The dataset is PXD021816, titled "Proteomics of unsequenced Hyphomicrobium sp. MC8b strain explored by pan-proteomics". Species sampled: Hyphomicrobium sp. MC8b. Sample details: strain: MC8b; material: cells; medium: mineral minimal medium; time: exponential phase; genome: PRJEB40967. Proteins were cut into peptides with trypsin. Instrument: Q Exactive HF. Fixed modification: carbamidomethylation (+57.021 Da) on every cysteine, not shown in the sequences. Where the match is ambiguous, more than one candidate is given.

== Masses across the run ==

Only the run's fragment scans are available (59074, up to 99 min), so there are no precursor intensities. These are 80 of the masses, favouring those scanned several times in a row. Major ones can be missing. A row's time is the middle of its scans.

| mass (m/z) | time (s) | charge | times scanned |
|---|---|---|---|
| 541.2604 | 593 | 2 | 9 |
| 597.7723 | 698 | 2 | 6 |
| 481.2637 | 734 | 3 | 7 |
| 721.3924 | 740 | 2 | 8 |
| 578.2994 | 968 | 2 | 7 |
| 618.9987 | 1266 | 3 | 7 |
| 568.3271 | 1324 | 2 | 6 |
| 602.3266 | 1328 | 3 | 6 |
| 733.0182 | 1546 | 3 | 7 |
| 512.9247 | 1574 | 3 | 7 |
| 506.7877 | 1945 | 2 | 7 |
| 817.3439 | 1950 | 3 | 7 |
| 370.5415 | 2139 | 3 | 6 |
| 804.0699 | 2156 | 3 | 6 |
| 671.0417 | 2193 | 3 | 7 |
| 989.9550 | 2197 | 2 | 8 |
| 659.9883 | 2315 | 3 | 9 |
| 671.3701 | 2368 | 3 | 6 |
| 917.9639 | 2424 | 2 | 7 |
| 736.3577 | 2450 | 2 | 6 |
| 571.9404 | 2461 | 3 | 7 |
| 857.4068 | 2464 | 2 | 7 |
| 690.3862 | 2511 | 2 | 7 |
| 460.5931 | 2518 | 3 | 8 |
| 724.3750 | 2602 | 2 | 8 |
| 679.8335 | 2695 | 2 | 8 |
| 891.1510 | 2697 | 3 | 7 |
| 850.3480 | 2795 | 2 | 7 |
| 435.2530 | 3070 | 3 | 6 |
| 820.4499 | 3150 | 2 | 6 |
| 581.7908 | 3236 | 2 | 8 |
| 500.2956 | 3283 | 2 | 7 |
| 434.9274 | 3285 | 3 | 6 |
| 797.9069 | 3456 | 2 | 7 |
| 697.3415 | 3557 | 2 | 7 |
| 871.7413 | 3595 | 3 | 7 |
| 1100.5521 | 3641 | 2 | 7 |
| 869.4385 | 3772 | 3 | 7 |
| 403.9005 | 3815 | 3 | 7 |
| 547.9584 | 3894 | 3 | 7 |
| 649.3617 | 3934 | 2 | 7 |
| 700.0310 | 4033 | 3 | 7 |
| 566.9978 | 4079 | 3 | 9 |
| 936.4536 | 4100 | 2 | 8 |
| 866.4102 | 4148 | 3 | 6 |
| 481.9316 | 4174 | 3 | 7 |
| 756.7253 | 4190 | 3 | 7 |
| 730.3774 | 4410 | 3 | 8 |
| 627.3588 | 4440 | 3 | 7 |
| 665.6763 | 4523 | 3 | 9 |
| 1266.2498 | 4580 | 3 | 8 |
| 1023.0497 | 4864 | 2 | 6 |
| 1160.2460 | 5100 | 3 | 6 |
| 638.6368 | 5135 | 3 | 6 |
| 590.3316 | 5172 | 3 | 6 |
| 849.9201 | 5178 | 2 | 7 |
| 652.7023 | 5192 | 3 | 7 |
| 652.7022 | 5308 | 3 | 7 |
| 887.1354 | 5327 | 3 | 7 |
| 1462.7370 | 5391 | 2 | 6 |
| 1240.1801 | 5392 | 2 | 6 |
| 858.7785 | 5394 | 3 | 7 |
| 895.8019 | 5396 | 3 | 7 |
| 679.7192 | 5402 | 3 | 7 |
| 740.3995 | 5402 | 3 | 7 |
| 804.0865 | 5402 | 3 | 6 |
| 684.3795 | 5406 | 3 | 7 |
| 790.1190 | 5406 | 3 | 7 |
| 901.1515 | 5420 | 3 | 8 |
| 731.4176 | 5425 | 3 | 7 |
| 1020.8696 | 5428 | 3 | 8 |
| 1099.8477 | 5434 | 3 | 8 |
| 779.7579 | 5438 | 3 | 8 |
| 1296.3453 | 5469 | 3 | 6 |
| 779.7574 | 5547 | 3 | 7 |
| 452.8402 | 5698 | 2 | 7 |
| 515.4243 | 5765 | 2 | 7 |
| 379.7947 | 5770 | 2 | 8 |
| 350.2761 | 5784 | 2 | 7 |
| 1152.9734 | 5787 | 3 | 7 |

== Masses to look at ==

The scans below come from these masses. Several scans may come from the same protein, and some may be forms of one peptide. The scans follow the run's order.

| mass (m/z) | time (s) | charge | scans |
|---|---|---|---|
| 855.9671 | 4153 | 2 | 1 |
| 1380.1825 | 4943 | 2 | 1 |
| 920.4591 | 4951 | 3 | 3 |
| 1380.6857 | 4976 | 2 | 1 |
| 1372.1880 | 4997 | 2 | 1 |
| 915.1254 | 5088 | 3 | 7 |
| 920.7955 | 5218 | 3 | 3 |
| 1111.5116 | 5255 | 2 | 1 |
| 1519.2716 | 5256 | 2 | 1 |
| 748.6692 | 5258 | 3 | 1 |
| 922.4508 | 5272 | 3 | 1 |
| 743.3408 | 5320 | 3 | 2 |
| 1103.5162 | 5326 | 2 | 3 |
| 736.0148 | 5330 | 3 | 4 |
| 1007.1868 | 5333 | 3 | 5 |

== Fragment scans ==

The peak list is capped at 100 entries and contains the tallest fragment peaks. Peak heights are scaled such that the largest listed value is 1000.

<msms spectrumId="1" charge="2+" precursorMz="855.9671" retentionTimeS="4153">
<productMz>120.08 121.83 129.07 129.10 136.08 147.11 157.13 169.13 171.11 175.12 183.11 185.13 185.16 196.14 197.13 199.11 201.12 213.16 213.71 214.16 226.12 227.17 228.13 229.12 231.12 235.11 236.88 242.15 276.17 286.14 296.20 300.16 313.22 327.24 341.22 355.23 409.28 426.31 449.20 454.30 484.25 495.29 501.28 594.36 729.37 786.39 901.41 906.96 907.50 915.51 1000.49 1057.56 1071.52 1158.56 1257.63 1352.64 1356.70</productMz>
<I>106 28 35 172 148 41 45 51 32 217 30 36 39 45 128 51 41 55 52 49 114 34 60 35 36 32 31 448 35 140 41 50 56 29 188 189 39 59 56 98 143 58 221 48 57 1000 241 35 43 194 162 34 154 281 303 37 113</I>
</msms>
Assigned peaks:
| m/z | ion |
|---|---|
| 175.12 | y1 +R |
| 276.17 | y2 +T |
| 501.28 | y4 +PQ |
| 729.37 | y6 +PM |
| 786.39 | y7 +G |
| 901.41 | y8 +D |
| 1000.49 | y9 +V |
| 1071.52 | y10 +A |
| 1158.56 | y11 +S |
| 1257.63 | y12 +V |
| 1356.70 | y13 +V |
| 129.07 | b2 +GA |
| 242.15 | b3 +I |
| 355.23 | b4 +L |
| 454.30 | b5 +V |
| 484.25 | y4-17 |
| 214.16 | a3 |
| 327.24 | a4 |
| 426.31 | a5 |
| 157.13 | internal AI-28 |
| 171.11 | internal AV |
| 185.13 | internal AI |
| 185.16 | internal LV-28 |
| 213.16 | internal LV |
| 226.12 | internal PQ |
| 227.17 | internal IL |
| 286.14 | internal AVD |
Call: GAILVVSAVDGPMPQTR (secure, 99%)

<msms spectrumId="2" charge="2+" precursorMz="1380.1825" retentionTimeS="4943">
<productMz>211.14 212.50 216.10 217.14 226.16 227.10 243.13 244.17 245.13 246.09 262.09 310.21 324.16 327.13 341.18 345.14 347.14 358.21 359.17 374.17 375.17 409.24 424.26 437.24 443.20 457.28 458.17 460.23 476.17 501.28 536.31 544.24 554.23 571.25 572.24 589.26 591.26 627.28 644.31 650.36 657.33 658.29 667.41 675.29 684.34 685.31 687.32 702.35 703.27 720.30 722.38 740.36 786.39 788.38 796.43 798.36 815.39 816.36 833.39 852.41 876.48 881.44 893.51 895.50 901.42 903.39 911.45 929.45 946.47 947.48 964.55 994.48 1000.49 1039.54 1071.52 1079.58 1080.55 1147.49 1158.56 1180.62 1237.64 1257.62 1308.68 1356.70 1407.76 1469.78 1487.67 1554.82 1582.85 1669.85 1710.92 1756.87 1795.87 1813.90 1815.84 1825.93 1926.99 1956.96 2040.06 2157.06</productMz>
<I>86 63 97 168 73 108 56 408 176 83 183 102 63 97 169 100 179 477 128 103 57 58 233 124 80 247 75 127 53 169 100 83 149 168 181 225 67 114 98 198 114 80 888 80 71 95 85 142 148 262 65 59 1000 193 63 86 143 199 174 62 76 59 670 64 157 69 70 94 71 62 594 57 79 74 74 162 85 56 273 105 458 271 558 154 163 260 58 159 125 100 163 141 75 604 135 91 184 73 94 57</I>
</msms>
Against scan 1, this peptide measures about 1048.43 Da heavier. The peaks in common include scan 1's y4, y7, y8, y9, y10, y11, y12 and y13.
Assigned peaks:
| m/z | ion |
|---|---|
| 501.28 | y4 |
| 786.39 | y7 +GPM |
| 901.42 | y8 +D |
| 1000.49 | y9 +V |
| 1071.52 | y10 +A |
| 1158.56 | y11 +S |
| 1257.62 | y12 +V |
| 1356.70 | y13 +V |
| 1469.78 | y14 +L |
| 1582.85 | y15 +I |
| 1710.92 | y17 +GA |
| 1825.93 | y18 +D |
| 246.09 | b2 +NM |
| 359.17 | b3 +I |
| 460.23 | b4 +T |
| 443.20 | b4-17 |
| 571.25 | b6-17 |
| 1956.96 | b20-17 |
| 347.14 | internal AQM(+15.99) |
Call: NMITGAAQM(+15.99)DGAILVVSAVDGPMPQTR (secure, 98%)

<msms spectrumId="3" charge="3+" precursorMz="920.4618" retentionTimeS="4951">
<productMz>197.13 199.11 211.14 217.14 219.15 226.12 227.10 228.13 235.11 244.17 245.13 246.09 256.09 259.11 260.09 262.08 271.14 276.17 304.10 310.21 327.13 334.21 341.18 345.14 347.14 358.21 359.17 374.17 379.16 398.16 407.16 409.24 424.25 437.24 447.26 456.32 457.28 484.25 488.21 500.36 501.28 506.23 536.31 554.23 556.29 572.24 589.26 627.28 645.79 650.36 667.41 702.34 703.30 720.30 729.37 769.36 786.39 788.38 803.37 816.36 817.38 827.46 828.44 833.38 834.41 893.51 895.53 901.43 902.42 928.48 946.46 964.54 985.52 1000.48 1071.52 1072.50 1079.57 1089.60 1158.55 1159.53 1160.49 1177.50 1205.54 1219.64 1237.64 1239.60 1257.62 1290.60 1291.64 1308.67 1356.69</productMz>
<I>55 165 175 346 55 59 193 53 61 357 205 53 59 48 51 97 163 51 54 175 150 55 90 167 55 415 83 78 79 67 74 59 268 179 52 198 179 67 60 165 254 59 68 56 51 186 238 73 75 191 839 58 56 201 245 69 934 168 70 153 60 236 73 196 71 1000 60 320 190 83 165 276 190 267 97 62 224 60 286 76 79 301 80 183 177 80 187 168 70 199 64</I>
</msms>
The same neutral mass as scan 2, in a different charge state and at about the same time. Shared peaks include that scan's y4, y7, y8, y9, y10, y11, y12 and y13.
Assigned peaks:
| m/z | ion |
|---|---|
| 276.17 | y2 +TR |
| 501.28 | y4 +PQ |
| 729.37 | y6 +PM |
| 786.39 | y7 +G |
| 901.43 | y8 +D |
| 1000.48 | y9 +V |
| 1071.52 | y10 +A |
| 1158.55 | y11 +S |
| 1257.62 | y12 +V |
| 1356.69 | y13 +V |
| 827.46 | y16^2+ +AIL |
| 246.09 | b2 +NM |
| 359.17 | b3 +I |
| 1177.50 | b12 |
| 484.25 | y4-17 |
| 1239.60 | y12-18 |
| 769.36 | b8-18 |
| 271.14 | internal AAQ |
| 347.14 | internal AQM(+15.99) |
Call: NMITGAAQM(+15.99)DGAILVVSAVDGPMPQTR (uncertain, 50%); alternatively NM(+15.99)ITGAAQMDGAILVVSAVDGPMPQTR (uncertain, 40%)

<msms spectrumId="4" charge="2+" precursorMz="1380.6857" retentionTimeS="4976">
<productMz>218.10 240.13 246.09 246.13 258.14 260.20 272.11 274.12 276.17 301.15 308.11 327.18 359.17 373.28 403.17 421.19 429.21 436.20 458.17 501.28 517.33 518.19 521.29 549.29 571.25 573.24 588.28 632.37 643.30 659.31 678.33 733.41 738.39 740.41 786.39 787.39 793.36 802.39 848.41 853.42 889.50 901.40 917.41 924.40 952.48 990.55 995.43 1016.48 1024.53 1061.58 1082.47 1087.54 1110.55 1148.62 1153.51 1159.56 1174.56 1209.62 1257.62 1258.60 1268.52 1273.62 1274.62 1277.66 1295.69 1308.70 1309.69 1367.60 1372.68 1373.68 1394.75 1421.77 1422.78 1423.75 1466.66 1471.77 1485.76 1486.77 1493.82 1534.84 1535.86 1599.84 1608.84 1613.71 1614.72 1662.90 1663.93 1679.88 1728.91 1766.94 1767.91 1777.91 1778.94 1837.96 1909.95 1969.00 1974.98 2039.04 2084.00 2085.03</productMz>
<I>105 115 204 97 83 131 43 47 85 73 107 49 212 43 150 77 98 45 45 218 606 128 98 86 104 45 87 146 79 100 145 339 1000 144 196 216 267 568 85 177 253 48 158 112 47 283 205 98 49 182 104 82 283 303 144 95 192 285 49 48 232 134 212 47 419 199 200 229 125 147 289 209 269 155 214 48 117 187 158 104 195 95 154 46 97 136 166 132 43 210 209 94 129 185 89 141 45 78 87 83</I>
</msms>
Assigned peaks:
| m/z | ion |
|---|---|
| 276.17 | y2 +TR |
| 501.28 | y4 +PQ |
| 802.39 | y7 +GPM(+15.99) |
| 917.41 | y8 +D |
| 1016.48 | y9 +V |
| 1087.54 | y10 +A |
| 1174.56 | y11 +S |
| 1273.62 | y12 +V |
| 1372.68 | y13 +V |
| 1485.76 | y14 +L |
| 1257.62 | y25^2+ |
| 246.09 | b2 +NM |
| 359.17 | b3 +I |
| 588.28 | b6 +TGA |
| 659.31 | b7 +A |
| 787.39 | b8 +Q |
| 1486.77 | b15 |
| 738.39 | y7-64 |
| 853.42 | y8-64 |
| 952.48 | y9-64 |
| 1110.55 | y11-64 |
| 1209.62 | y12-64 |
| 1308.70 | y13-64 |
| 678.33 | y13-17^2+ |
| 1421.77 | y14-64 |
| 2084.00 | y20-17 |
| 571.25 | b6-17 |
| 901.40 | b9-17 |
| 218.10 | a2 |
| 240.13 | internal VSA-18 |
| 258.14 | internal VSA |
| 301.15 | internal TGAA |
| 1274.62 | y12 iso1 |
| 1309.69 | y13-64 iso1 |
| 1373.68 | y13 iso1 |
| 1422.78 | y14-64 iso1 |
Call: NMITGAAQMDGAILVVSAVDGPM(+15.99)PQTR as its M+1 isotope (probable, 90%); alternatively NMITGAAQMDGAILVVSAVDGP(+15.99)MPQTR as its M+1 isotope (outside chance, 10%)

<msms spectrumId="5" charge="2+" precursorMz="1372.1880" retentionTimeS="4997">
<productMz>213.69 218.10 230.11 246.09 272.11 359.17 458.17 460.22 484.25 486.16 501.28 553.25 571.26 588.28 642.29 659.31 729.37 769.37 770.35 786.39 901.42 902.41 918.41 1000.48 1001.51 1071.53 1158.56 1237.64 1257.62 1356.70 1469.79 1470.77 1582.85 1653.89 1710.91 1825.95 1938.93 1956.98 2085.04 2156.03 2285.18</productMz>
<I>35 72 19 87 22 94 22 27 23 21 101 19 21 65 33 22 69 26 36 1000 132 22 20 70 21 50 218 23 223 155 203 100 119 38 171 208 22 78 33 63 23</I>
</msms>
Compared with scan 2, the neutral mass is about 15.99 Da lighter. Recurring here: scan 2's y10, y11, y12, y13, y14, y15, y17 and y18.
Assigned peaks:
| m/z | ion |
|---|---|
| 501.28 | y4 |
| 729.37 | y6 +PM |
| 786.39 | y7 +G |
| 901.42 | y8 +D |
| 1000.48 | y9 +V |
| 1071.53 | y10 +A |
| 1158.56 | y11 +S |
| 1257.62 | y12 +V |
| 1356.70 | y13 +V |
| 1469.79 | y14 +L |
| 1582.85 | y15 +I |
| 1653.89 | y16 +A |
| 1710.91 | y17 +G |
| 1825.95 | y18 +D |
| 1956.98 | y19 +M |
| 2085.04 | y20 +Q |
| 246.09 | b2 +NM |
| 359.17 | b3 +I |
| 460.22 | b4 +T |
| 588.28 | b6 +GA |
| 659.31 | b7 +A |
| 918.41 | b9 +QM |
| 484.25 | y4-17 |
| 571.26 | b6-17 |
| 642.29 | b7-17 |
| 769.37 | b8-18 |
| 770.35 | b8-17 |
| 218.10 | a2 |
| 230.11 | internal QT |
Call: NMITGAAQMDGAILVVSAVDGPMPQTR (secure, 99%)

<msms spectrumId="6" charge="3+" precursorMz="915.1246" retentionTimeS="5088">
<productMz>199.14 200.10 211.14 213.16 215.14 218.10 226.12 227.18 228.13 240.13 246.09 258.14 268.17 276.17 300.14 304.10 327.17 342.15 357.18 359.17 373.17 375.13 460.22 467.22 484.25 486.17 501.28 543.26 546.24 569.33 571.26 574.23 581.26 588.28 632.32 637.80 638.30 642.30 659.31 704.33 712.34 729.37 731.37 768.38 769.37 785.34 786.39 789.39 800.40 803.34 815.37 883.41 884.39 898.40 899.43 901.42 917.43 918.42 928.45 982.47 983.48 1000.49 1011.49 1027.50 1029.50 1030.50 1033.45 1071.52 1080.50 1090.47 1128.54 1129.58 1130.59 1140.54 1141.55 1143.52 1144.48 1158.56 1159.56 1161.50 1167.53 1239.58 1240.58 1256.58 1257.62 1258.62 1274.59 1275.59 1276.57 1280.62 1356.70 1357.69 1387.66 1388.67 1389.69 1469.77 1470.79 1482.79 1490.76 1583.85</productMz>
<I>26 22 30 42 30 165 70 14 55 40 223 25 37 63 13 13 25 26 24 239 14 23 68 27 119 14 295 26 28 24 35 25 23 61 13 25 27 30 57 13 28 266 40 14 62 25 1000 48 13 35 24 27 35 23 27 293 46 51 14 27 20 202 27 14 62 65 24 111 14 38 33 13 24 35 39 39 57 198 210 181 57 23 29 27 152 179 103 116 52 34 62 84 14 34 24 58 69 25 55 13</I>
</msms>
The same neutral mass as scan 5, in a different charge state, but 2 min later. Shared peaks include scan 5's y7, y8, y9, y10, y11, y12, y13 and y14.
Assigned peaks:
| m/z | ion |
|---|---|
| 276.17 | y2 +TR |
| 501.28 | y4 +PQ |
| 632.32 | y5 +M |
| 729.37 | y6 +P |
| 786.39 | y7 +G |
| 901.42 | y8 +D |
| 1000.49 | y9 +V |
| 1071.52 | y10 +A |
| 1158.56 | y11 +S |
| 1257.62 | y12 +V |
| 1356.70 | y13 +V |
| 1469.77 | y14 +L |
| 246.09 | b2 +NM |
| 359.17 | b3 +I |
| 460.22 | b4 +T |
| 588.28 | b6 +GA |
| 659.31 | b7 +A |
| 918.42 | b9 +QM |
| 1033.45 | b10 +D |
| 1090.47 | b11 +G |
| 1161.50 | b12 +A |
| 1274.59 | b13 +I |
| 1387.66 | b14 +L |
| 484.25 | y4-17 |
| 712.34 | y6-17 |
| 768.38 | y7-18 |
| 883.41 | y8-18 |
| 884.39 | y8-17 |
| 982.47 | y9-18 |
| 1140.54 | y11-18 |
| 342.15 | b3-17 |
| 571.26 | b6-17 |
| 642.30 | b7-17 |
| 769.37 | b8-18 |
| 1144.48 | b12-17 |
| 1256.58 | b13-18 |
| 218.10 | a2 |
| 199.14 | internal VV |
| 200.10 | internal AQ |
| 213.16 | internal LV |
| 215.14 | internal IT |
| 226.12 | internal PQ |
| 227.18 | internal IL |
| 240.13 | internal VSA-18 |
| 258.14 | internal VSA |
| 304.10 | internal MDG |
| 327.17 | internal PQT |
| 357.18 | internal DGAI |
| 373.17 | internal SAVD |
| 375.13 | internal QMD |
| 1159.56 | y11 iso1 |
| 1258.62 | y12 iso1 |
| 1275.59 | b13 iso1 |
| 1470.79 | y14 iso1 |
Call: NMITGAAQMDGAILVVSAVDGPMPQTR (secure, 99%)

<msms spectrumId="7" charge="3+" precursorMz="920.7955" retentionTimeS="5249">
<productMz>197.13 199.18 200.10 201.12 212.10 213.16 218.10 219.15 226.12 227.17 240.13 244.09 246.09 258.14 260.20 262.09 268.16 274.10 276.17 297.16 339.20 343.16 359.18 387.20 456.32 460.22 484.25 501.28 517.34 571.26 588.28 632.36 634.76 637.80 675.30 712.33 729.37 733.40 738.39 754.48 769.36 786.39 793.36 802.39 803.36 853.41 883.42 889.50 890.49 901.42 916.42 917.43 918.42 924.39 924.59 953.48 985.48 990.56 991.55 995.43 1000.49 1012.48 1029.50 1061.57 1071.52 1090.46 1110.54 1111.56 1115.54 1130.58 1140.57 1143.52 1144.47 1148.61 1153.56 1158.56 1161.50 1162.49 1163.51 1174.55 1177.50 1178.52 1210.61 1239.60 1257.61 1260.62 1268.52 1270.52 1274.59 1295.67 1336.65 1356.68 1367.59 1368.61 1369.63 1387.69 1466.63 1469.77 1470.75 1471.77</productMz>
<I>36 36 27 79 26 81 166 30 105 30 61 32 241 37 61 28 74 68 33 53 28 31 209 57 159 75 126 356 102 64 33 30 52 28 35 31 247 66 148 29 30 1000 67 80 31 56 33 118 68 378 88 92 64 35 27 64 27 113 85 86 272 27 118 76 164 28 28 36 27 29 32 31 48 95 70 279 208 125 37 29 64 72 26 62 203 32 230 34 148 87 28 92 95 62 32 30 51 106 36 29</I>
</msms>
Assigned peaks:
| m/z | ion |
|---|---|
| 276.17 | y2 +TR |
| 501.28 | y4 +PQ |
| 729.37 | y6 +PM |
| 786.39 | y7 +G |
| 901.42 | y8 +D |
| 1000.49 | y9 +V |
| 1071.52 | y10 +A |
| 1158.56 | y11 +S |
| 1257.61 | y12 +V |
| 1356.68 | y13 +V |
| 1469.77 | y14 +L |
| 246.09 | b2 +NM |
| 359.18 | b3 +I |
| 460.22 | b4 +T |
| 588.28 | b6 +GA |
| 1177.50 | b12 |
| 387.20 | y3-17 |
| 484.25 | y4-17 |
| 883.42 | y8-18 |
| 1239.60 | y12-18 |
| 571.26 | b6-17 |
| 769.36 | b8-18 |
| 218.10 | a2 |
| 199.18 | internal IL-28 |
| 200.10 | internal AQ |
| 213.16 | internal LV |
| 226.12 | internal PQ |
| 227.17 | internal IL |
| 240.13 | internal VSA-18 |
| 244.09 | internal DGA |
| 258.14 | internal VSA |
| 343.16 | internal AVDG |
Call: NMITGAAQM(+15.99)DGAILVVSAVDGPMPQTR as its M+1 isotope (secure, 99%)

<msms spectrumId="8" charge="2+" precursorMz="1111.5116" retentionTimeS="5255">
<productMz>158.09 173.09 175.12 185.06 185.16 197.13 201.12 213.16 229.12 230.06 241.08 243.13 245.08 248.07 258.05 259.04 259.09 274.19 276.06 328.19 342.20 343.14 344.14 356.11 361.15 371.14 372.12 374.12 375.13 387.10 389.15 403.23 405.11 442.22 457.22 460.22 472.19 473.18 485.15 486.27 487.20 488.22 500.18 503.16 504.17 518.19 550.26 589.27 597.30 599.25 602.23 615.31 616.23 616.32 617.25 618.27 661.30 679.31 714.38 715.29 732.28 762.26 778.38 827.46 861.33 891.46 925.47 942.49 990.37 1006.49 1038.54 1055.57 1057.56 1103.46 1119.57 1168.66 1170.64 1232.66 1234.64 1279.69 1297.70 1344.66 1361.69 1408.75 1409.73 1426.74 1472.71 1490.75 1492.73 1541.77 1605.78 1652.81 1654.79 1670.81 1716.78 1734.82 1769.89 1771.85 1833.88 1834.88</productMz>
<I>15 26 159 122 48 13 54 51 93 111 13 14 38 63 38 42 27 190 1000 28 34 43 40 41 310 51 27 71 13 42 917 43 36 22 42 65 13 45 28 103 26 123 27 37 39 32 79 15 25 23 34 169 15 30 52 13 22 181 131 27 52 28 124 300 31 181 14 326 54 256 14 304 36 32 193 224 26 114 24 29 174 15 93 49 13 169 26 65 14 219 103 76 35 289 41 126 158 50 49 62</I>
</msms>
Assigned peaks:
| m/z | ion |
|---|---|
| 175.12 | y1 +R |
| 274.19 | y2 +V |
| 403.23 | y3 +E |
| 550.26 | y4 +M(+15.99) |
| 679.31 | y5 +E |
| 778.38 | y6 +V |
| 891.46 | y7 +L |
| 1006.49 | y8 +D |
| 1119.57 | y9 +L |
| 1232.66 | y10 +L |
| 1361.69 | y11 +E |
| 1490.75 | y12 +E |
| 1605.78 | y13 +D |
| 1734.82 | y14 +E |
| 1833.88 | y15 +V |
| 276.06 | b2 +CD |
| 389.15 | b3 +I |
| 488.22 | b4 +V |
| 617.25 | b5 +E |
| 732.28 | b6 +D |
| 861.33 | b7 +E |
| 990.37 | b8 +E |
| 1103.46 | b9 +L |
| 158.09 | y1-17 |
| 486.27 | y4-64 |
| 615.31 | y5-64 |
| 661.30 | y5-18 |
| 714.38 | y6-64 |
| 827.46 | y7-64 |
| 942.49 | y8-64 |
| 1055.57 | y9-64 |
| 1168.66 | y10-64 |
| 1297.70 | y11-64 |
| 1344.66 | y11-17 |
| 1426.74 | y12-64 |
| 1472.71 | y12-18 |
| 1541.77 | y13-64 |
| 1670.81 | y14-64 |
| 1716.78 | y14-18 |
| 1769.89 | y15-64 |
| 258.05 | b2-18 |
| 371.14 | b3-18 |
| 599.25 | b5-18 |
| 248.07 | a2 |
| 361.15 | a3 |
| 460.22 | a4 |
| 589.27 | a5 |
| 185.16 | internal IV-28 |
| 201.12 | internal DI-28 |
| 213.16 | internal IV |
| 229.12 | internal DI |
| 241.08 | internal EE-18 |
| 243.13 | internal EL |
| 245.08 | internal ED |
| 259.09 | internal EE |
| 328.19 | internal DIV |
| 342.20 | internal IVE |
| 356.11 | internal EDE-18 |
| 374.12 | internal EDE |
| 487.20 | internal DEEL |
| 503.16 | internal EDEE |
| 1834.88 | y15 iso1 |
Call: CDIVEDEELLDLVEM(+15.99)EVR (secure, 99%)

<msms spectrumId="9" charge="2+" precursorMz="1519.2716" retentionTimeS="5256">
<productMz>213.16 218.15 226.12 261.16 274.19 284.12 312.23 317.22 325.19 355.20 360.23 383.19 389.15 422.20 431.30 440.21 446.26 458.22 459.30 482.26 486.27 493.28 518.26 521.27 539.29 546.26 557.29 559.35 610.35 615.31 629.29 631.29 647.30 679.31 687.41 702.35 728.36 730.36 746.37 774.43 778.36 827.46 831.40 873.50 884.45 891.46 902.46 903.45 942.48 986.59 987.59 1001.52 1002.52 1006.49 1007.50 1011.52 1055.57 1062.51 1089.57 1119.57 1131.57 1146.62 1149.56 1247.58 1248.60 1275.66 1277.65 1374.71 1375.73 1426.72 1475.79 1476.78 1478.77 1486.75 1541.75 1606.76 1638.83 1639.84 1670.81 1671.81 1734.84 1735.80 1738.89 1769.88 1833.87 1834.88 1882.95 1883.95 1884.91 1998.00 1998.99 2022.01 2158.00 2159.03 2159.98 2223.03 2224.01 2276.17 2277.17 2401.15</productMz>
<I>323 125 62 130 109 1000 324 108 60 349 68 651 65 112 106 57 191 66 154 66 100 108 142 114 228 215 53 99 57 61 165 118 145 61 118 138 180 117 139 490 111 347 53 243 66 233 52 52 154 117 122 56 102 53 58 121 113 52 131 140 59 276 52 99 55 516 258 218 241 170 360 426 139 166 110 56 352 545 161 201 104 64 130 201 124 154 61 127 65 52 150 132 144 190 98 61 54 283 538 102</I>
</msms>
Assigned peaks:
| m/z | ion |
|---|---|
| 274.19 | y2 +VR |
| 679.31 | y5 +EM(+15.99)E |
| 891.46 | y7 +LV |
| 1006.49 | y8 +D |
| 1119.57 | y9 +L |
| 1833.87 | y15 |
| 213.16 | b2 +IV |
| 312.23 | b3 +V |
| 459.30 | b4 +F |
| 1089.57 | b9 |
| 902.46 | b15^2+ |
| 486.27 | y4-64 |
| 615.31 | y5-64 |
| 827.46 | y7-64 |
| 1055.57 | y9-64 |
| 1670.81 | y14-64 |
| 1769.88 | y15-64 |
| 1998.00 | y17-64 |
| 431.30 | a4 |
| 1671.81 | y14-64 iso1 |
| 1834.88 | y15 iso1 |
| 1998.99 | y17-64 iso1 |
Call: IVVFLNKCDIVEDEELLDLVEM(+15.99)EVR as its M+2 isotope (probable, 85%)

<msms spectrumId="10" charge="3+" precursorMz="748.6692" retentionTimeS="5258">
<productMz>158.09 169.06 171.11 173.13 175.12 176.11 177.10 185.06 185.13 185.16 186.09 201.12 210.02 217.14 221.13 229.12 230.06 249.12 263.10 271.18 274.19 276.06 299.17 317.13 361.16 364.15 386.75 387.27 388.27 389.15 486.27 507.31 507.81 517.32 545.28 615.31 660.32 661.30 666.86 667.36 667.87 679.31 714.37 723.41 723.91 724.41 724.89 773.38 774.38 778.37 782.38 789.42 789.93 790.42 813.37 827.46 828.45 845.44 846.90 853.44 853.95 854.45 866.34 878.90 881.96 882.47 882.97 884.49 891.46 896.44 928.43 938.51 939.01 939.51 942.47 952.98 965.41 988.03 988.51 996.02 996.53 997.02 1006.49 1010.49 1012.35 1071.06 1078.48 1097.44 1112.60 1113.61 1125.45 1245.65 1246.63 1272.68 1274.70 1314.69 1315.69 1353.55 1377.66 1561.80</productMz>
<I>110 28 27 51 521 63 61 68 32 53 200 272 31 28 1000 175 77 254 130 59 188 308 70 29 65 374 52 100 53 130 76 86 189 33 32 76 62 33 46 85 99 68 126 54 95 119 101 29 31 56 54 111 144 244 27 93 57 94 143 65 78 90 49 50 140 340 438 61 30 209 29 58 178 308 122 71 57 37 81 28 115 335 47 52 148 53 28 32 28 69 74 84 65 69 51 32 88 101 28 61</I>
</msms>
Compared with scan 8, this peptide measures about 21.98 Da heavier. Shared peaks include that scan's b2, b3, y1, y2, y5, y6, y7 and y8. Shifted by that mass: that scan's b8 to 1012.35, b9 to 1125.45.
Assigned peaks:
| m/z | ion |
|---|---|
| 175.12 | y1 +R |
| 274.19 | y2 +V |
| 679.31 | y5 +EM(+15.99)E |
| 778.37 | y6 +V |
| 891.46 | y7 +L |
| 1006.49 | y8 +D |
| 878.90 | y14^2+ |
| 928.43 | y15^2+ +V |
| 276.06 | b2 +CD |
| 389.15 | b3 +I |
| 1012.35 | b8 |
| 1125.45 | b9 +L |
| 1353.55 | b11 +LD |
| 158.09 | y1-17 |
| 486.27 | y4-64 |
| 615.31 | y5-64 |
| 661.30 | y5-18 |
| 714.37 | y6-64 |
| 827.46 | y7-64 |
| 846.90 | y14-64^2+ |
| 896.44 | y15-64^2+ |
| 361.16 | a3 |
| 1097.44 | a9 |
Call: CDIVEDEELLDLVEM(+15.99)EVR plus a sodium ion in place of a proton (+21.982 Da), site not determined (probable, 90%)

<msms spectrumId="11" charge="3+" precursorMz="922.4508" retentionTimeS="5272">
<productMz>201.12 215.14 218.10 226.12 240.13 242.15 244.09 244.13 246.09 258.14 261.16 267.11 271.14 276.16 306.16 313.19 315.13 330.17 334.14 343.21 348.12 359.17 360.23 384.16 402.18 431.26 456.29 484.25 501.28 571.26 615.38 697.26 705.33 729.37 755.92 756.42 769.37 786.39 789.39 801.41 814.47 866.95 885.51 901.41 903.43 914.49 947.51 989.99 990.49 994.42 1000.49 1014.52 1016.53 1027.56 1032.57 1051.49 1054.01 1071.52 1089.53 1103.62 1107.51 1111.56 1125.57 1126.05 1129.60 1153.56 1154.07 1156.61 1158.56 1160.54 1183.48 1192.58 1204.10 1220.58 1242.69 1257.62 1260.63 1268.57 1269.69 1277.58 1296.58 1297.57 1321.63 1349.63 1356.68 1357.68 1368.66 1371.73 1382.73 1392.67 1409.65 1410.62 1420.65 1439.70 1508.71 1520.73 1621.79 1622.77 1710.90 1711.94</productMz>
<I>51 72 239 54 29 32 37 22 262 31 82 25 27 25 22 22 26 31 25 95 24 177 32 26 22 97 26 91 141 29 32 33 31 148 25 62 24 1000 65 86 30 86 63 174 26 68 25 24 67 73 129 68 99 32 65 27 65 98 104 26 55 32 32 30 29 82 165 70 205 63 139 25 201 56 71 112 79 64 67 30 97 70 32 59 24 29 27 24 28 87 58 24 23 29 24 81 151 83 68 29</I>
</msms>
Relative to scan 5, the neutral mass is about 21.97 Da heavier. Recurring here: that scan's y7, y8, y9, y10, y11, y12, y13 and y17.
Assigned peaks:
| m/z | ion |
|---|---|
| 276.16 | y2 +TR |
| 501.28 | y4 +PQ |
| 729.37 | y6 +PM |
| 786.39 | y7 +G |
| 901.41 | y8 +D |
| 1000.49 | y9 +V |
| 1071.52 | y10 +A |
| 1158.56 | y11 +S |
| 1257.62 | y12 +V |
| 1356.68 | y13 +V |
| 1710.90 | y17 |
| 989.99 | y19^2+ +MD(+21.98) |
| 1054.01 | y20^2+ +Q |
| 1089.53 | y21^2+ +A |
| 1153.56 | y23^2+ +GA |
| 1204.10 | y24^2+ +T |
| 1260.63 | y25^2+ +I |
| 246.09 | b2 +NM |
| 359.17 | b3 +I |
| 1183.48 | b12 |
| 1296.58 | b13 +I |
| 1409.65 | b14 +L |
| 1508.71 | b15 +V |
| 484.25 | y4-17 |
| 571.26 | b6-17 |
| 769.37 | b8-18 |
| 218.10 | a2 |
| 1268.57 | a13 |
| 215.14 | internal IT |
| 226.12 | internal PQ |
| 240.13 | internal VSA-18 |
| 242.15 | internal GAI |
| 258.14 | internal VSA |
| 271.14 | internal AAQ |
| 1154.07 | y23^2+ iso1 |
| 1357.68 | y13 iso1 |
Call: NMITGAAQMDGAILVVSAVDGPMPQTR and a sodium ion in place of a proton (+21.982 Da), position not fixed by the fragments (probable, 90%)

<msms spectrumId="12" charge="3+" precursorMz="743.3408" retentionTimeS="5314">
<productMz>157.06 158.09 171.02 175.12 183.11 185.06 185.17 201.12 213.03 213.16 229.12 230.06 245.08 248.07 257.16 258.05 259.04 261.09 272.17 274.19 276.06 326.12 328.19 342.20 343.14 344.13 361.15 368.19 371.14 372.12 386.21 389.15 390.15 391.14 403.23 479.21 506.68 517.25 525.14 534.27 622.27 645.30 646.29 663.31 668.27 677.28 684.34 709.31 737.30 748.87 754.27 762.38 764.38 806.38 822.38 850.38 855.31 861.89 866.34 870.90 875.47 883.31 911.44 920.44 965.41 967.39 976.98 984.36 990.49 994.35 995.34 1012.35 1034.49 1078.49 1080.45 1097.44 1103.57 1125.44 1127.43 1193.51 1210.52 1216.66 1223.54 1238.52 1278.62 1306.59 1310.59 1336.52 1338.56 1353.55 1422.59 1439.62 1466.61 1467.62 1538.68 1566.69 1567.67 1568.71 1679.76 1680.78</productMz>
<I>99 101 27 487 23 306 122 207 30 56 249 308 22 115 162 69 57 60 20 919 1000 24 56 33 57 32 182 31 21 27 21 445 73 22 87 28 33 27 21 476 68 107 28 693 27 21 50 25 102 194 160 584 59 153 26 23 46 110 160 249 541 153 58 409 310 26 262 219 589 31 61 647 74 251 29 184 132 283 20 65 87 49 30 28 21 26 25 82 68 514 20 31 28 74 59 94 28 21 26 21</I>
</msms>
Against scan 10, the neutral mass is about 15.99 Da lighter. Recurring here: that scan's b2, b3, b8, b9, b11, y1 and y2. Moved by the same mass, divided by the ion's charge: that scan's y5 to 663.31, y6 to 762.38, y7 to 875.47, y8 to 990.49, y14^2+ to 870.90.
Assigned peaks:
| m/z | ion |
|---|---|
| 175.12 | y1 +R |
| 274.19 | y2 +V |
| 403.23 | y3 +E |
| 534.27 | y4 +M |
| 663.31 | y5 +E |
| 762.38 | y6 +V |
| 875.47 | y7 +L |
| 990.49 | y8 +D |
| 1103.57 | y9 +L |
| 1216.66 | y10 +L |
| 684.34 | y11^2+ +E(+21.98) |
| 748.87 | y12^2+ +E |
| 806.38 | y13^2+ +D |
| 870.90 | y14^2+ +E |
| 920.44 | y15^2+ +V |
| 976.98 | y16^2+ +I |
| 1034.49 | y17^2+ +D |
| 276.06 | b2 +CD |
| 389.15 | b3 +I |
| 1012.35 | b8 |
| 1125.44 | b9 +L |
| 1238.52 | b10 +L |
| 1353.55 | b11 +D |
| 158.09 | y1-17 |
| 257.16 | y2-17 |
| 386.21 | y3-17 |
| 517.25 | y4-17 |
| 645.30 | y5-18 |
| 861.89 | y14-18^2+ |
| 911.44 | y15-18^2+ |
| 258.05 | b2-18 |
| 371.14 | b3-18 |
| 994.35 | b8-18 |
| 248.07 | a2 |
| 361.15 | a3 |
| 984.36 | a8 |
| 1097.44 | a9 |
| 185.17 | internal IV-28 |
| 201.12 | internal DI-28 |
| 213.16 | internal IV |
| 229.12 | internal DI |
| 245.08 | internal ED |
| 261.09 | internal EM |
| 328.19 | internal DIV |
| 342.20 | internal IVE |
| 525.14 | internal EDEE(+21.98) |
Call: CDIVEDEELLDLVEMEVR plus a sodium ion in place of a proton (+21.982 Da), site not determined (probable, 90%)

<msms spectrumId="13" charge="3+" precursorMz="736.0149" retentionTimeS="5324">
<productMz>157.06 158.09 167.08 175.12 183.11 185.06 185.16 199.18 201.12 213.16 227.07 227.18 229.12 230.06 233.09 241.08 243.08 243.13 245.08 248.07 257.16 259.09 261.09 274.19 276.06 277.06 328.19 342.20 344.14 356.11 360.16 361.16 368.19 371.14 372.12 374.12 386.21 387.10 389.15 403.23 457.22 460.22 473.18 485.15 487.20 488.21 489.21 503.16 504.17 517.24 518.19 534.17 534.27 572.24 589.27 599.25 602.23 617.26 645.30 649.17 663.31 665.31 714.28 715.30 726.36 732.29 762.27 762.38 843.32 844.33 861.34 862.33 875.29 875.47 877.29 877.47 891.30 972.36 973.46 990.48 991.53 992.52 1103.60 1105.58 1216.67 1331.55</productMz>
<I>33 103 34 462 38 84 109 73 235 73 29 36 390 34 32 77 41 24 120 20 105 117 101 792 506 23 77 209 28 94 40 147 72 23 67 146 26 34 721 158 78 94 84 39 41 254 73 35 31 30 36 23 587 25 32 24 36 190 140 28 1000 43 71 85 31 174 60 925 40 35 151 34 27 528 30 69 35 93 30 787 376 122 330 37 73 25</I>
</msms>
Compared with scan 8, this peptide measures about 15.99 Da lighter. Recurring here: that scan's b3, b4, b5, b6, b7, y1, y2 and y3. Moved by the same mass: that scan's y4 to 534.27, y5 to 663.31, y6 to 762.38, y7 to 875.47, y8 to 990.48.
Assigned peaks:
| m/z | ion |
|---|---|
| 175.12 | y1 +R |
| 274.19 | y2 +V |
| 403.23 | y3 +E |
| 534.27 | y4 +M |
| 663.31 | y5 +E |
| 762.38 | y6 +V |
| 875.47 | y7 +L |
| 990.48 | y8 +D |
| 1216.67 | y10 +LL |
| 276.06 | b2 +CD |
| 389.15 | b3 +I |
| 488.21 | b4 +V |
| 617.26 | b5 +E |
| 732.29 | b6 +D |
| 861.34 | b7 +E |
| 1331.55 | b11 |
| 158.09 | y1-17 |
| 257.16 | y2-17 |
| 386.21 | y3-17 |
| 517.24 | y4-17 |
| 645.30 | y5-18 |
| 973.46 | y8-17 |
| 371.14 | b3-18 |
| 599.25 | b5-18 |
| 714.28 | b6-18 |
| 843.32 | b7-18 |
| 972.36 | b8-18 |
| 248.07 | a2 |
| 361.16 | a3 |
| 460.22 | a4 |
| 185.16 | internal IV-28 |
| 199.18 | internal LL-28 |
| 201.12 | internal DI-28 |
| 213.16 | internal IV |
| 227.07 | internal ED-18 |
| 227.18 | internal LL |
| 229.12 | internal DI |
| 233.09 | internal EM-28 |
| 241.08 | internal EE-18 |
| 243.08 | internal EM-18 |
| 243.13 | internal EL |
| 245.08 | internal ED |
| 259.09 | internal EE |
| 261.09 | internal EM |
| 328.19 | internal DIV |
| 342.20 | internal IVE |
| 356.11 | internal EDE-18 |
| 360.16 | internal VEM |
| 374.12 | internal EDE |
| 487.20 | internal DEEL |
| 503.16 | internal EDEE |
Call: CDIVEDEELLDLVEMEVR (secure, 99%)

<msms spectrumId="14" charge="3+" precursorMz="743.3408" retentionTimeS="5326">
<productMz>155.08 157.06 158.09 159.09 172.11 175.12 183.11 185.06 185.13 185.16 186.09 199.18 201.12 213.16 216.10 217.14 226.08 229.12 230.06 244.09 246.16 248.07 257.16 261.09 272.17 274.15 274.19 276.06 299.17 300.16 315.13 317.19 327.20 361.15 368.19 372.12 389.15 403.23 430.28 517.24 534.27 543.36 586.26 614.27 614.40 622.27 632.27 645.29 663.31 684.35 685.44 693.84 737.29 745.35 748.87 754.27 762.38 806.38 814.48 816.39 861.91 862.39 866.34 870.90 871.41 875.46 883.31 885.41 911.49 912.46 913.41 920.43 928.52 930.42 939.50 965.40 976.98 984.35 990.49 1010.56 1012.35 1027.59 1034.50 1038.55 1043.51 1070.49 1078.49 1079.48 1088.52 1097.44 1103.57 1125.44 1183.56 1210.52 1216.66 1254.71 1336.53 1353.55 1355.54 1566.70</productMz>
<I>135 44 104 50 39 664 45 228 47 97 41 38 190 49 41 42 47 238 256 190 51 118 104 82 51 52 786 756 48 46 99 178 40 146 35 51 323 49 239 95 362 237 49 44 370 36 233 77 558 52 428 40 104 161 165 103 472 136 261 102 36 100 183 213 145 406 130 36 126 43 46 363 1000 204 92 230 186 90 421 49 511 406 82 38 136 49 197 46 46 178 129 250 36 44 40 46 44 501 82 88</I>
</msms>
The same precursor as scan 12 and at about the same time. The peaks in common include that scan's y10, y11^2+, y12^2+, y13^2+, y14^2+, y15^2+, y16^2+ and y17^2+.
Assigned peaks:
| m/z | ion |
|---|---|
| 175.12 | y1 +R |
| 274.19 | y2 +V |
| 403.23 | y3 +E |
| 534.27 | y4 +M |
| 663.31 | y5 +E |
| 762.38 | y6 +V |
| 875.46 | y7 +L |
| 990.49 | y8 +D |
| 1103.57 | y9 +L |
| 1216.66 | y10 +L |
| 684.35 | y11^2+ +E(+21.98) |
| 748.87 | y12^2+ +E |
| 806.38 | y13^2+ +D |
| 870.90 | y14^2+ +E |
| 920.43 | y15^2+ +V |
| 976.98 | y16^2+ +I |
| 1034.50 | y17^2+ +D |
| 276.06 | b2 +CD |
| 389.15 | b3 +I |
| 1012.35 | b8 |
| 1125.44 | b9 +L |
| 1353.55 | b11 +LD |
| 158.09 | y1-17 |
| 257.16 | y2-17 |
| 517.24 | y4-17 |
| 745.35 | y6-17 |
| 862.39 | y14-17^2+ |
| 248.07 | a2 |
| 361.15 | a3 |
| 984.35 | a8 |
| 1097.44 | a9 |
| 185.16 | internal IV-28 |
| 201.12 | internal DI-28 |
| 213.16 | internal IV |
| 229.12 | internal DI |
| 261.09 | internal EM |
Call: CDIVEDEELLDLVEMEVR, carrying a sodium ion in place of a proton (+21.982 Da) at an undetermined site (probable, 90%)

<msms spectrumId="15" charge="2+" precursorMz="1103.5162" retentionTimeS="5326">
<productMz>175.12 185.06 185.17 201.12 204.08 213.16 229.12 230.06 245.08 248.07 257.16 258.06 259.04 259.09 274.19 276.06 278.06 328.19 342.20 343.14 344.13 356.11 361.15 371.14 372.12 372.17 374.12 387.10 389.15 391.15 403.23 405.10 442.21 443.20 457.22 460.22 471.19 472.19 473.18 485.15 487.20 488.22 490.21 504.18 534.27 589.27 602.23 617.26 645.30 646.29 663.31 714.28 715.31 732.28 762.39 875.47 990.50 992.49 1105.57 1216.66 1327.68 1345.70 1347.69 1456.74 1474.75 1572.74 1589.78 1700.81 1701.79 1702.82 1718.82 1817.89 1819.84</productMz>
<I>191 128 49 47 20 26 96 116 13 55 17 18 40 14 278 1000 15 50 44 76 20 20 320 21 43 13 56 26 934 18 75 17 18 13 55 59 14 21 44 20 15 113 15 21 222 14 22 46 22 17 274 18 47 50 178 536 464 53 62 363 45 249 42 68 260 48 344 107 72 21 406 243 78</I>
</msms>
Same neutral mass as scan 13, in a different charge state and at about the same time. Shared peaks include scan 13's y2, y3, y4, y5, y6, y7, y8 and y10.
Assigned peaks:
| m/z | ion |
|---|---|
| 175.12 | y1 +R |
| 274.19 | y2 +V |
| 403.23 | y3 +E |
| 534.27 | y4 +M |
| 663.31 | y5 +E |
| 762.39 | y6 +V |
| 875.47 | y7 +L |
| 990.50 | y8 +D |
| 1216.66 | y10 +LL |
| 1345.70 | y11 +E |
| 1474.75 | y12 +E |
| 1589.78 | y13 +D |
| 1718.82 | y14 +E |
| 1817.89 | y15 +V |
| 276.06 | b2 +CD |
| 389.15 | b3 +I |
| 488.22 | b4 +V |
| 617.26 | b5 +E |
| 732.28 | b6 +D |
| 257.16 | y2-17 |
| 645.30 | y5-18 |
| 1456.74 | y12-18 |
| 1572.74 | y13-17 |
| 1700.81 | y14-18 |
| 1701.79 | y14-17 |
| 258.06 | b2-18 |
| 371.14 | b3-18 |
| 714.28 | b6-18 |
| 248.07 | a2 |
| 361.15 | a3 |
| 460.22 | a4 |
| 589.27 | a5 |
| 185.17 | internal IV-28 |
| 201.12 | internal DI-28 |
| 213.16 | internal IV |
| 229.12 | internal DI |
| 245.08 | internal ED |
| 259.09 | internal EE |
| 328.19 | internal DIV |
| 342.20 | internal IVE |
| 356.11 | internal EDE-18 |
| 372.17 | internal EEL |
| 374.12 | internal EDE |
| 487.20 | internal DEEL |
Call: CDIVEDEELLDLVEMEVR (secure, 99%)

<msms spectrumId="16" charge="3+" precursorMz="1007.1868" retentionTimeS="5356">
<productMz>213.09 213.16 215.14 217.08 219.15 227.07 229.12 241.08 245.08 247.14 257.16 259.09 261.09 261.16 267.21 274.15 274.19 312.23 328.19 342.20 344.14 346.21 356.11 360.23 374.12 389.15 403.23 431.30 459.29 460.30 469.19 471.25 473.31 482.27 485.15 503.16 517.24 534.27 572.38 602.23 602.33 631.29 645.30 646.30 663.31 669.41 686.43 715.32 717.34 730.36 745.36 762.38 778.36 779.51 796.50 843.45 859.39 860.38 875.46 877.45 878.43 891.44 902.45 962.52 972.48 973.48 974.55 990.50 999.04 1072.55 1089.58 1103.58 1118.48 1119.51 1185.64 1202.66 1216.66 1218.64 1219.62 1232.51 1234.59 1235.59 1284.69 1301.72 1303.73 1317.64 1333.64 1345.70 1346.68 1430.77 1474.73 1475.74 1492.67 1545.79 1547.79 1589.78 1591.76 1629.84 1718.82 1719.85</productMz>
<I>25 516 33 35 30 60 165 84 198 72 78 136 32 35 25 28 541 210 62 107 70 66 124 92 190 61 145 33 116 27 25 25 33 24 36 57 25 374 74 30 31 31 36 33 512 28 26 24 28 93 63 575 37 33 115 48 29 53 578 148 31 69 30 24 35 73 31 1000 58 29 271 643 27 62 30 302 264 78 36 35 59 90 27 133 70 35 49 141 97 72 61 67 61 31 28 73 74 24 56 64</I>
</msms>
Compared with scan 13, the neutral mass is about 813.52 Da heavier. The peaks in common include that scan's y2, y3, y4, y5, y6, y7, y8 and y10. Moved by the same mass: that scan's b2 to 1089.58 (b9 here), b3 to 1202.66 (b10 here), b4 to 1301.72 (b11 here), b5 to 1430.77 (b12 here), b6 to 1545.79 (b13 here).
Assigned peaks:
| m/z | ion |
|---|---|
| 274.19 | y2 +VR |
| 403.23 | y3 +E |
| 534.27 | y4 +M |
| 663.31 | y5 +E |
| 762.38 | y6 +V |
| 875.46 | y7 +L |
| 990.50 | y8 +D |
| 1103.58 | y9 +L |
| 1216.66 | y10 +L |
| 1345.70 | y11 +E |
| 1474.73 | y12 +E |
| 1589.78 | y13 +D |
| 1718.82 | y14 +E |
| 213.16 | b2 +IV |
| 312.23 | b3 +V |
| 459.29 | b4 +F |
| 572.38 | b5 +L |
| 686.43 | b6 +N |
| 974.55 | b8 +KC |
| 1089.58 | b9 +D |
| 1202.66 | b10 +I |
| 1301.72 | b11 +V |
| 1430.77 | b12 +E |
| 1545.79 | b13 +D |
| 902.45 | b15^2+ +EE |
| 257.16 | y2-17 |
| 517.24 | y4-17 |
| 645.30 | y5-18 |
| 646.30 | y5-17 |
| 745.36 | y6-17 |
| 972.48 | y8-18 |
| 973.48 | y8-17 |
| 796.50 | b7-18 |
| 1072.55 | b9-17 |
| 1185.64 | b10-17 |
| 1284.69 | b11-17 |
| 431.30 | a4 |
| 217.08 | internal ED-28 |
| 219.15 | internal VF-28 |
| 227.07 | internal ED-18 |
| 229.12 | internal DI |
| 241.08 | internal EE-18 |
| 245.08 | internal ED |
| 247.14 | internal VF |
| 259.09 | internal EE |
| 261.09 | internal EM |
| 261.16 | internal FL |
| 328.19 | internal DIV |
| 342.20 | internal IVE |
| 344.14 | internal VED |
| 346.21 | internal VVF |
| 356.11 | internal EDE-18 |
| 360.23 | internal VFL |
| 374.12 | internal EDE |
| 389.15 | internal CDI |
| 503.16 | internal EDEE |
| 1475.74 | y12 iso1 |
Call: IVVFLNKCDIVEDEELLDLVEMEVR (secure, 99%)

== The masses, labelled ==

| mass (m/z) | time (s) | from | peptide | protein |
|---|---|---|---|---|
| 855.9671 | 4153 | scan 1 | GAILVVSAVDGPMPQTR | tuf |
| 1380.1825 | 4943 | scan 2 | NMITGAAQM(+15.99)DGAILVVSAVDGPMPQTR | tuf |
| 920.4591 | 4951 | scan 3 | NMITGAAQM(+15.99)DGAILVVSAVDGPMPQTR (site uncertain) | tuf |
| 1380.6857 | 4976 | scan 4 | NMITGAAQMDGAILVVSAVDGPM(+15.99)PQTR as its M+1 isotope (site uncertain) | tuf |
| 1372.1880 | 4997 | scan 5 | NMITGAAQMDGAILVVSAVDGPMPQTR | tuf |
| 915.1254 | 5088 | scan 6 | NMITGAAQMDGAILVVSAVDGPMPQTR | tuf |
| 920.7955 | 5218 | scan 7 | NMITGAAQM(+15.99)DGAILVVSAVDGPMPQTR as its M+1 isotope | tuf |
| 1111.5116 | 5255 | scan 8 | CDIVEDEELLDLVEM(+15.99)EVR | tuf |
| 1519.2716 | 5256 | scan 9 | IVVFLNKCDIVEDEELLDLVEM(+15.99)EVR as its M+2 isotope | tuf |
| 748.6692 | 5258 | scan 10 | CDIVEDEELLDLVEM(+15.99)EVR + a sodium ion in place of a proton (+21.982 Da) (site open) | tuf |
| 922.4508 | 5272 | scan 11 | NMITGAAQMDGAILVVSAVDGPMPQTR with a sodium ion in place of a proton (+21.982 Da); the site is not settled | tuf |
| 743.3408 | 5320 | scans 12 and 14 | CDIVEDEELLDLVEMEVR and a sodium ion in place of a proton (+21.982 Da), position not fixed by the fragments | tuf |
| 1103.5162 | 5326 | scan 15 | CDIVEDEELLDLVEMEVR | tuf |
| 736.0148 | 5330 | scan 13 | CDIVEDEELLDLVEMEVR | tuf |
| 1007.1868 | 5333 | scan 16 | IVVFLNKCDIVEDEELLDLVEMEVR | tuf |

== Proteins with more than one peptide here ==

- Scans 1, 2, 3, 4, 5, 6, 7, 8, 9, 10, 11, 12, 13, 14, 15 and 16: 4 peptides of Elongation factor Tu (tuf, A0A1I7ND00, Hyphomicrobium facile). These scans cover residues 97-123 and 137-161 of its 402 residues.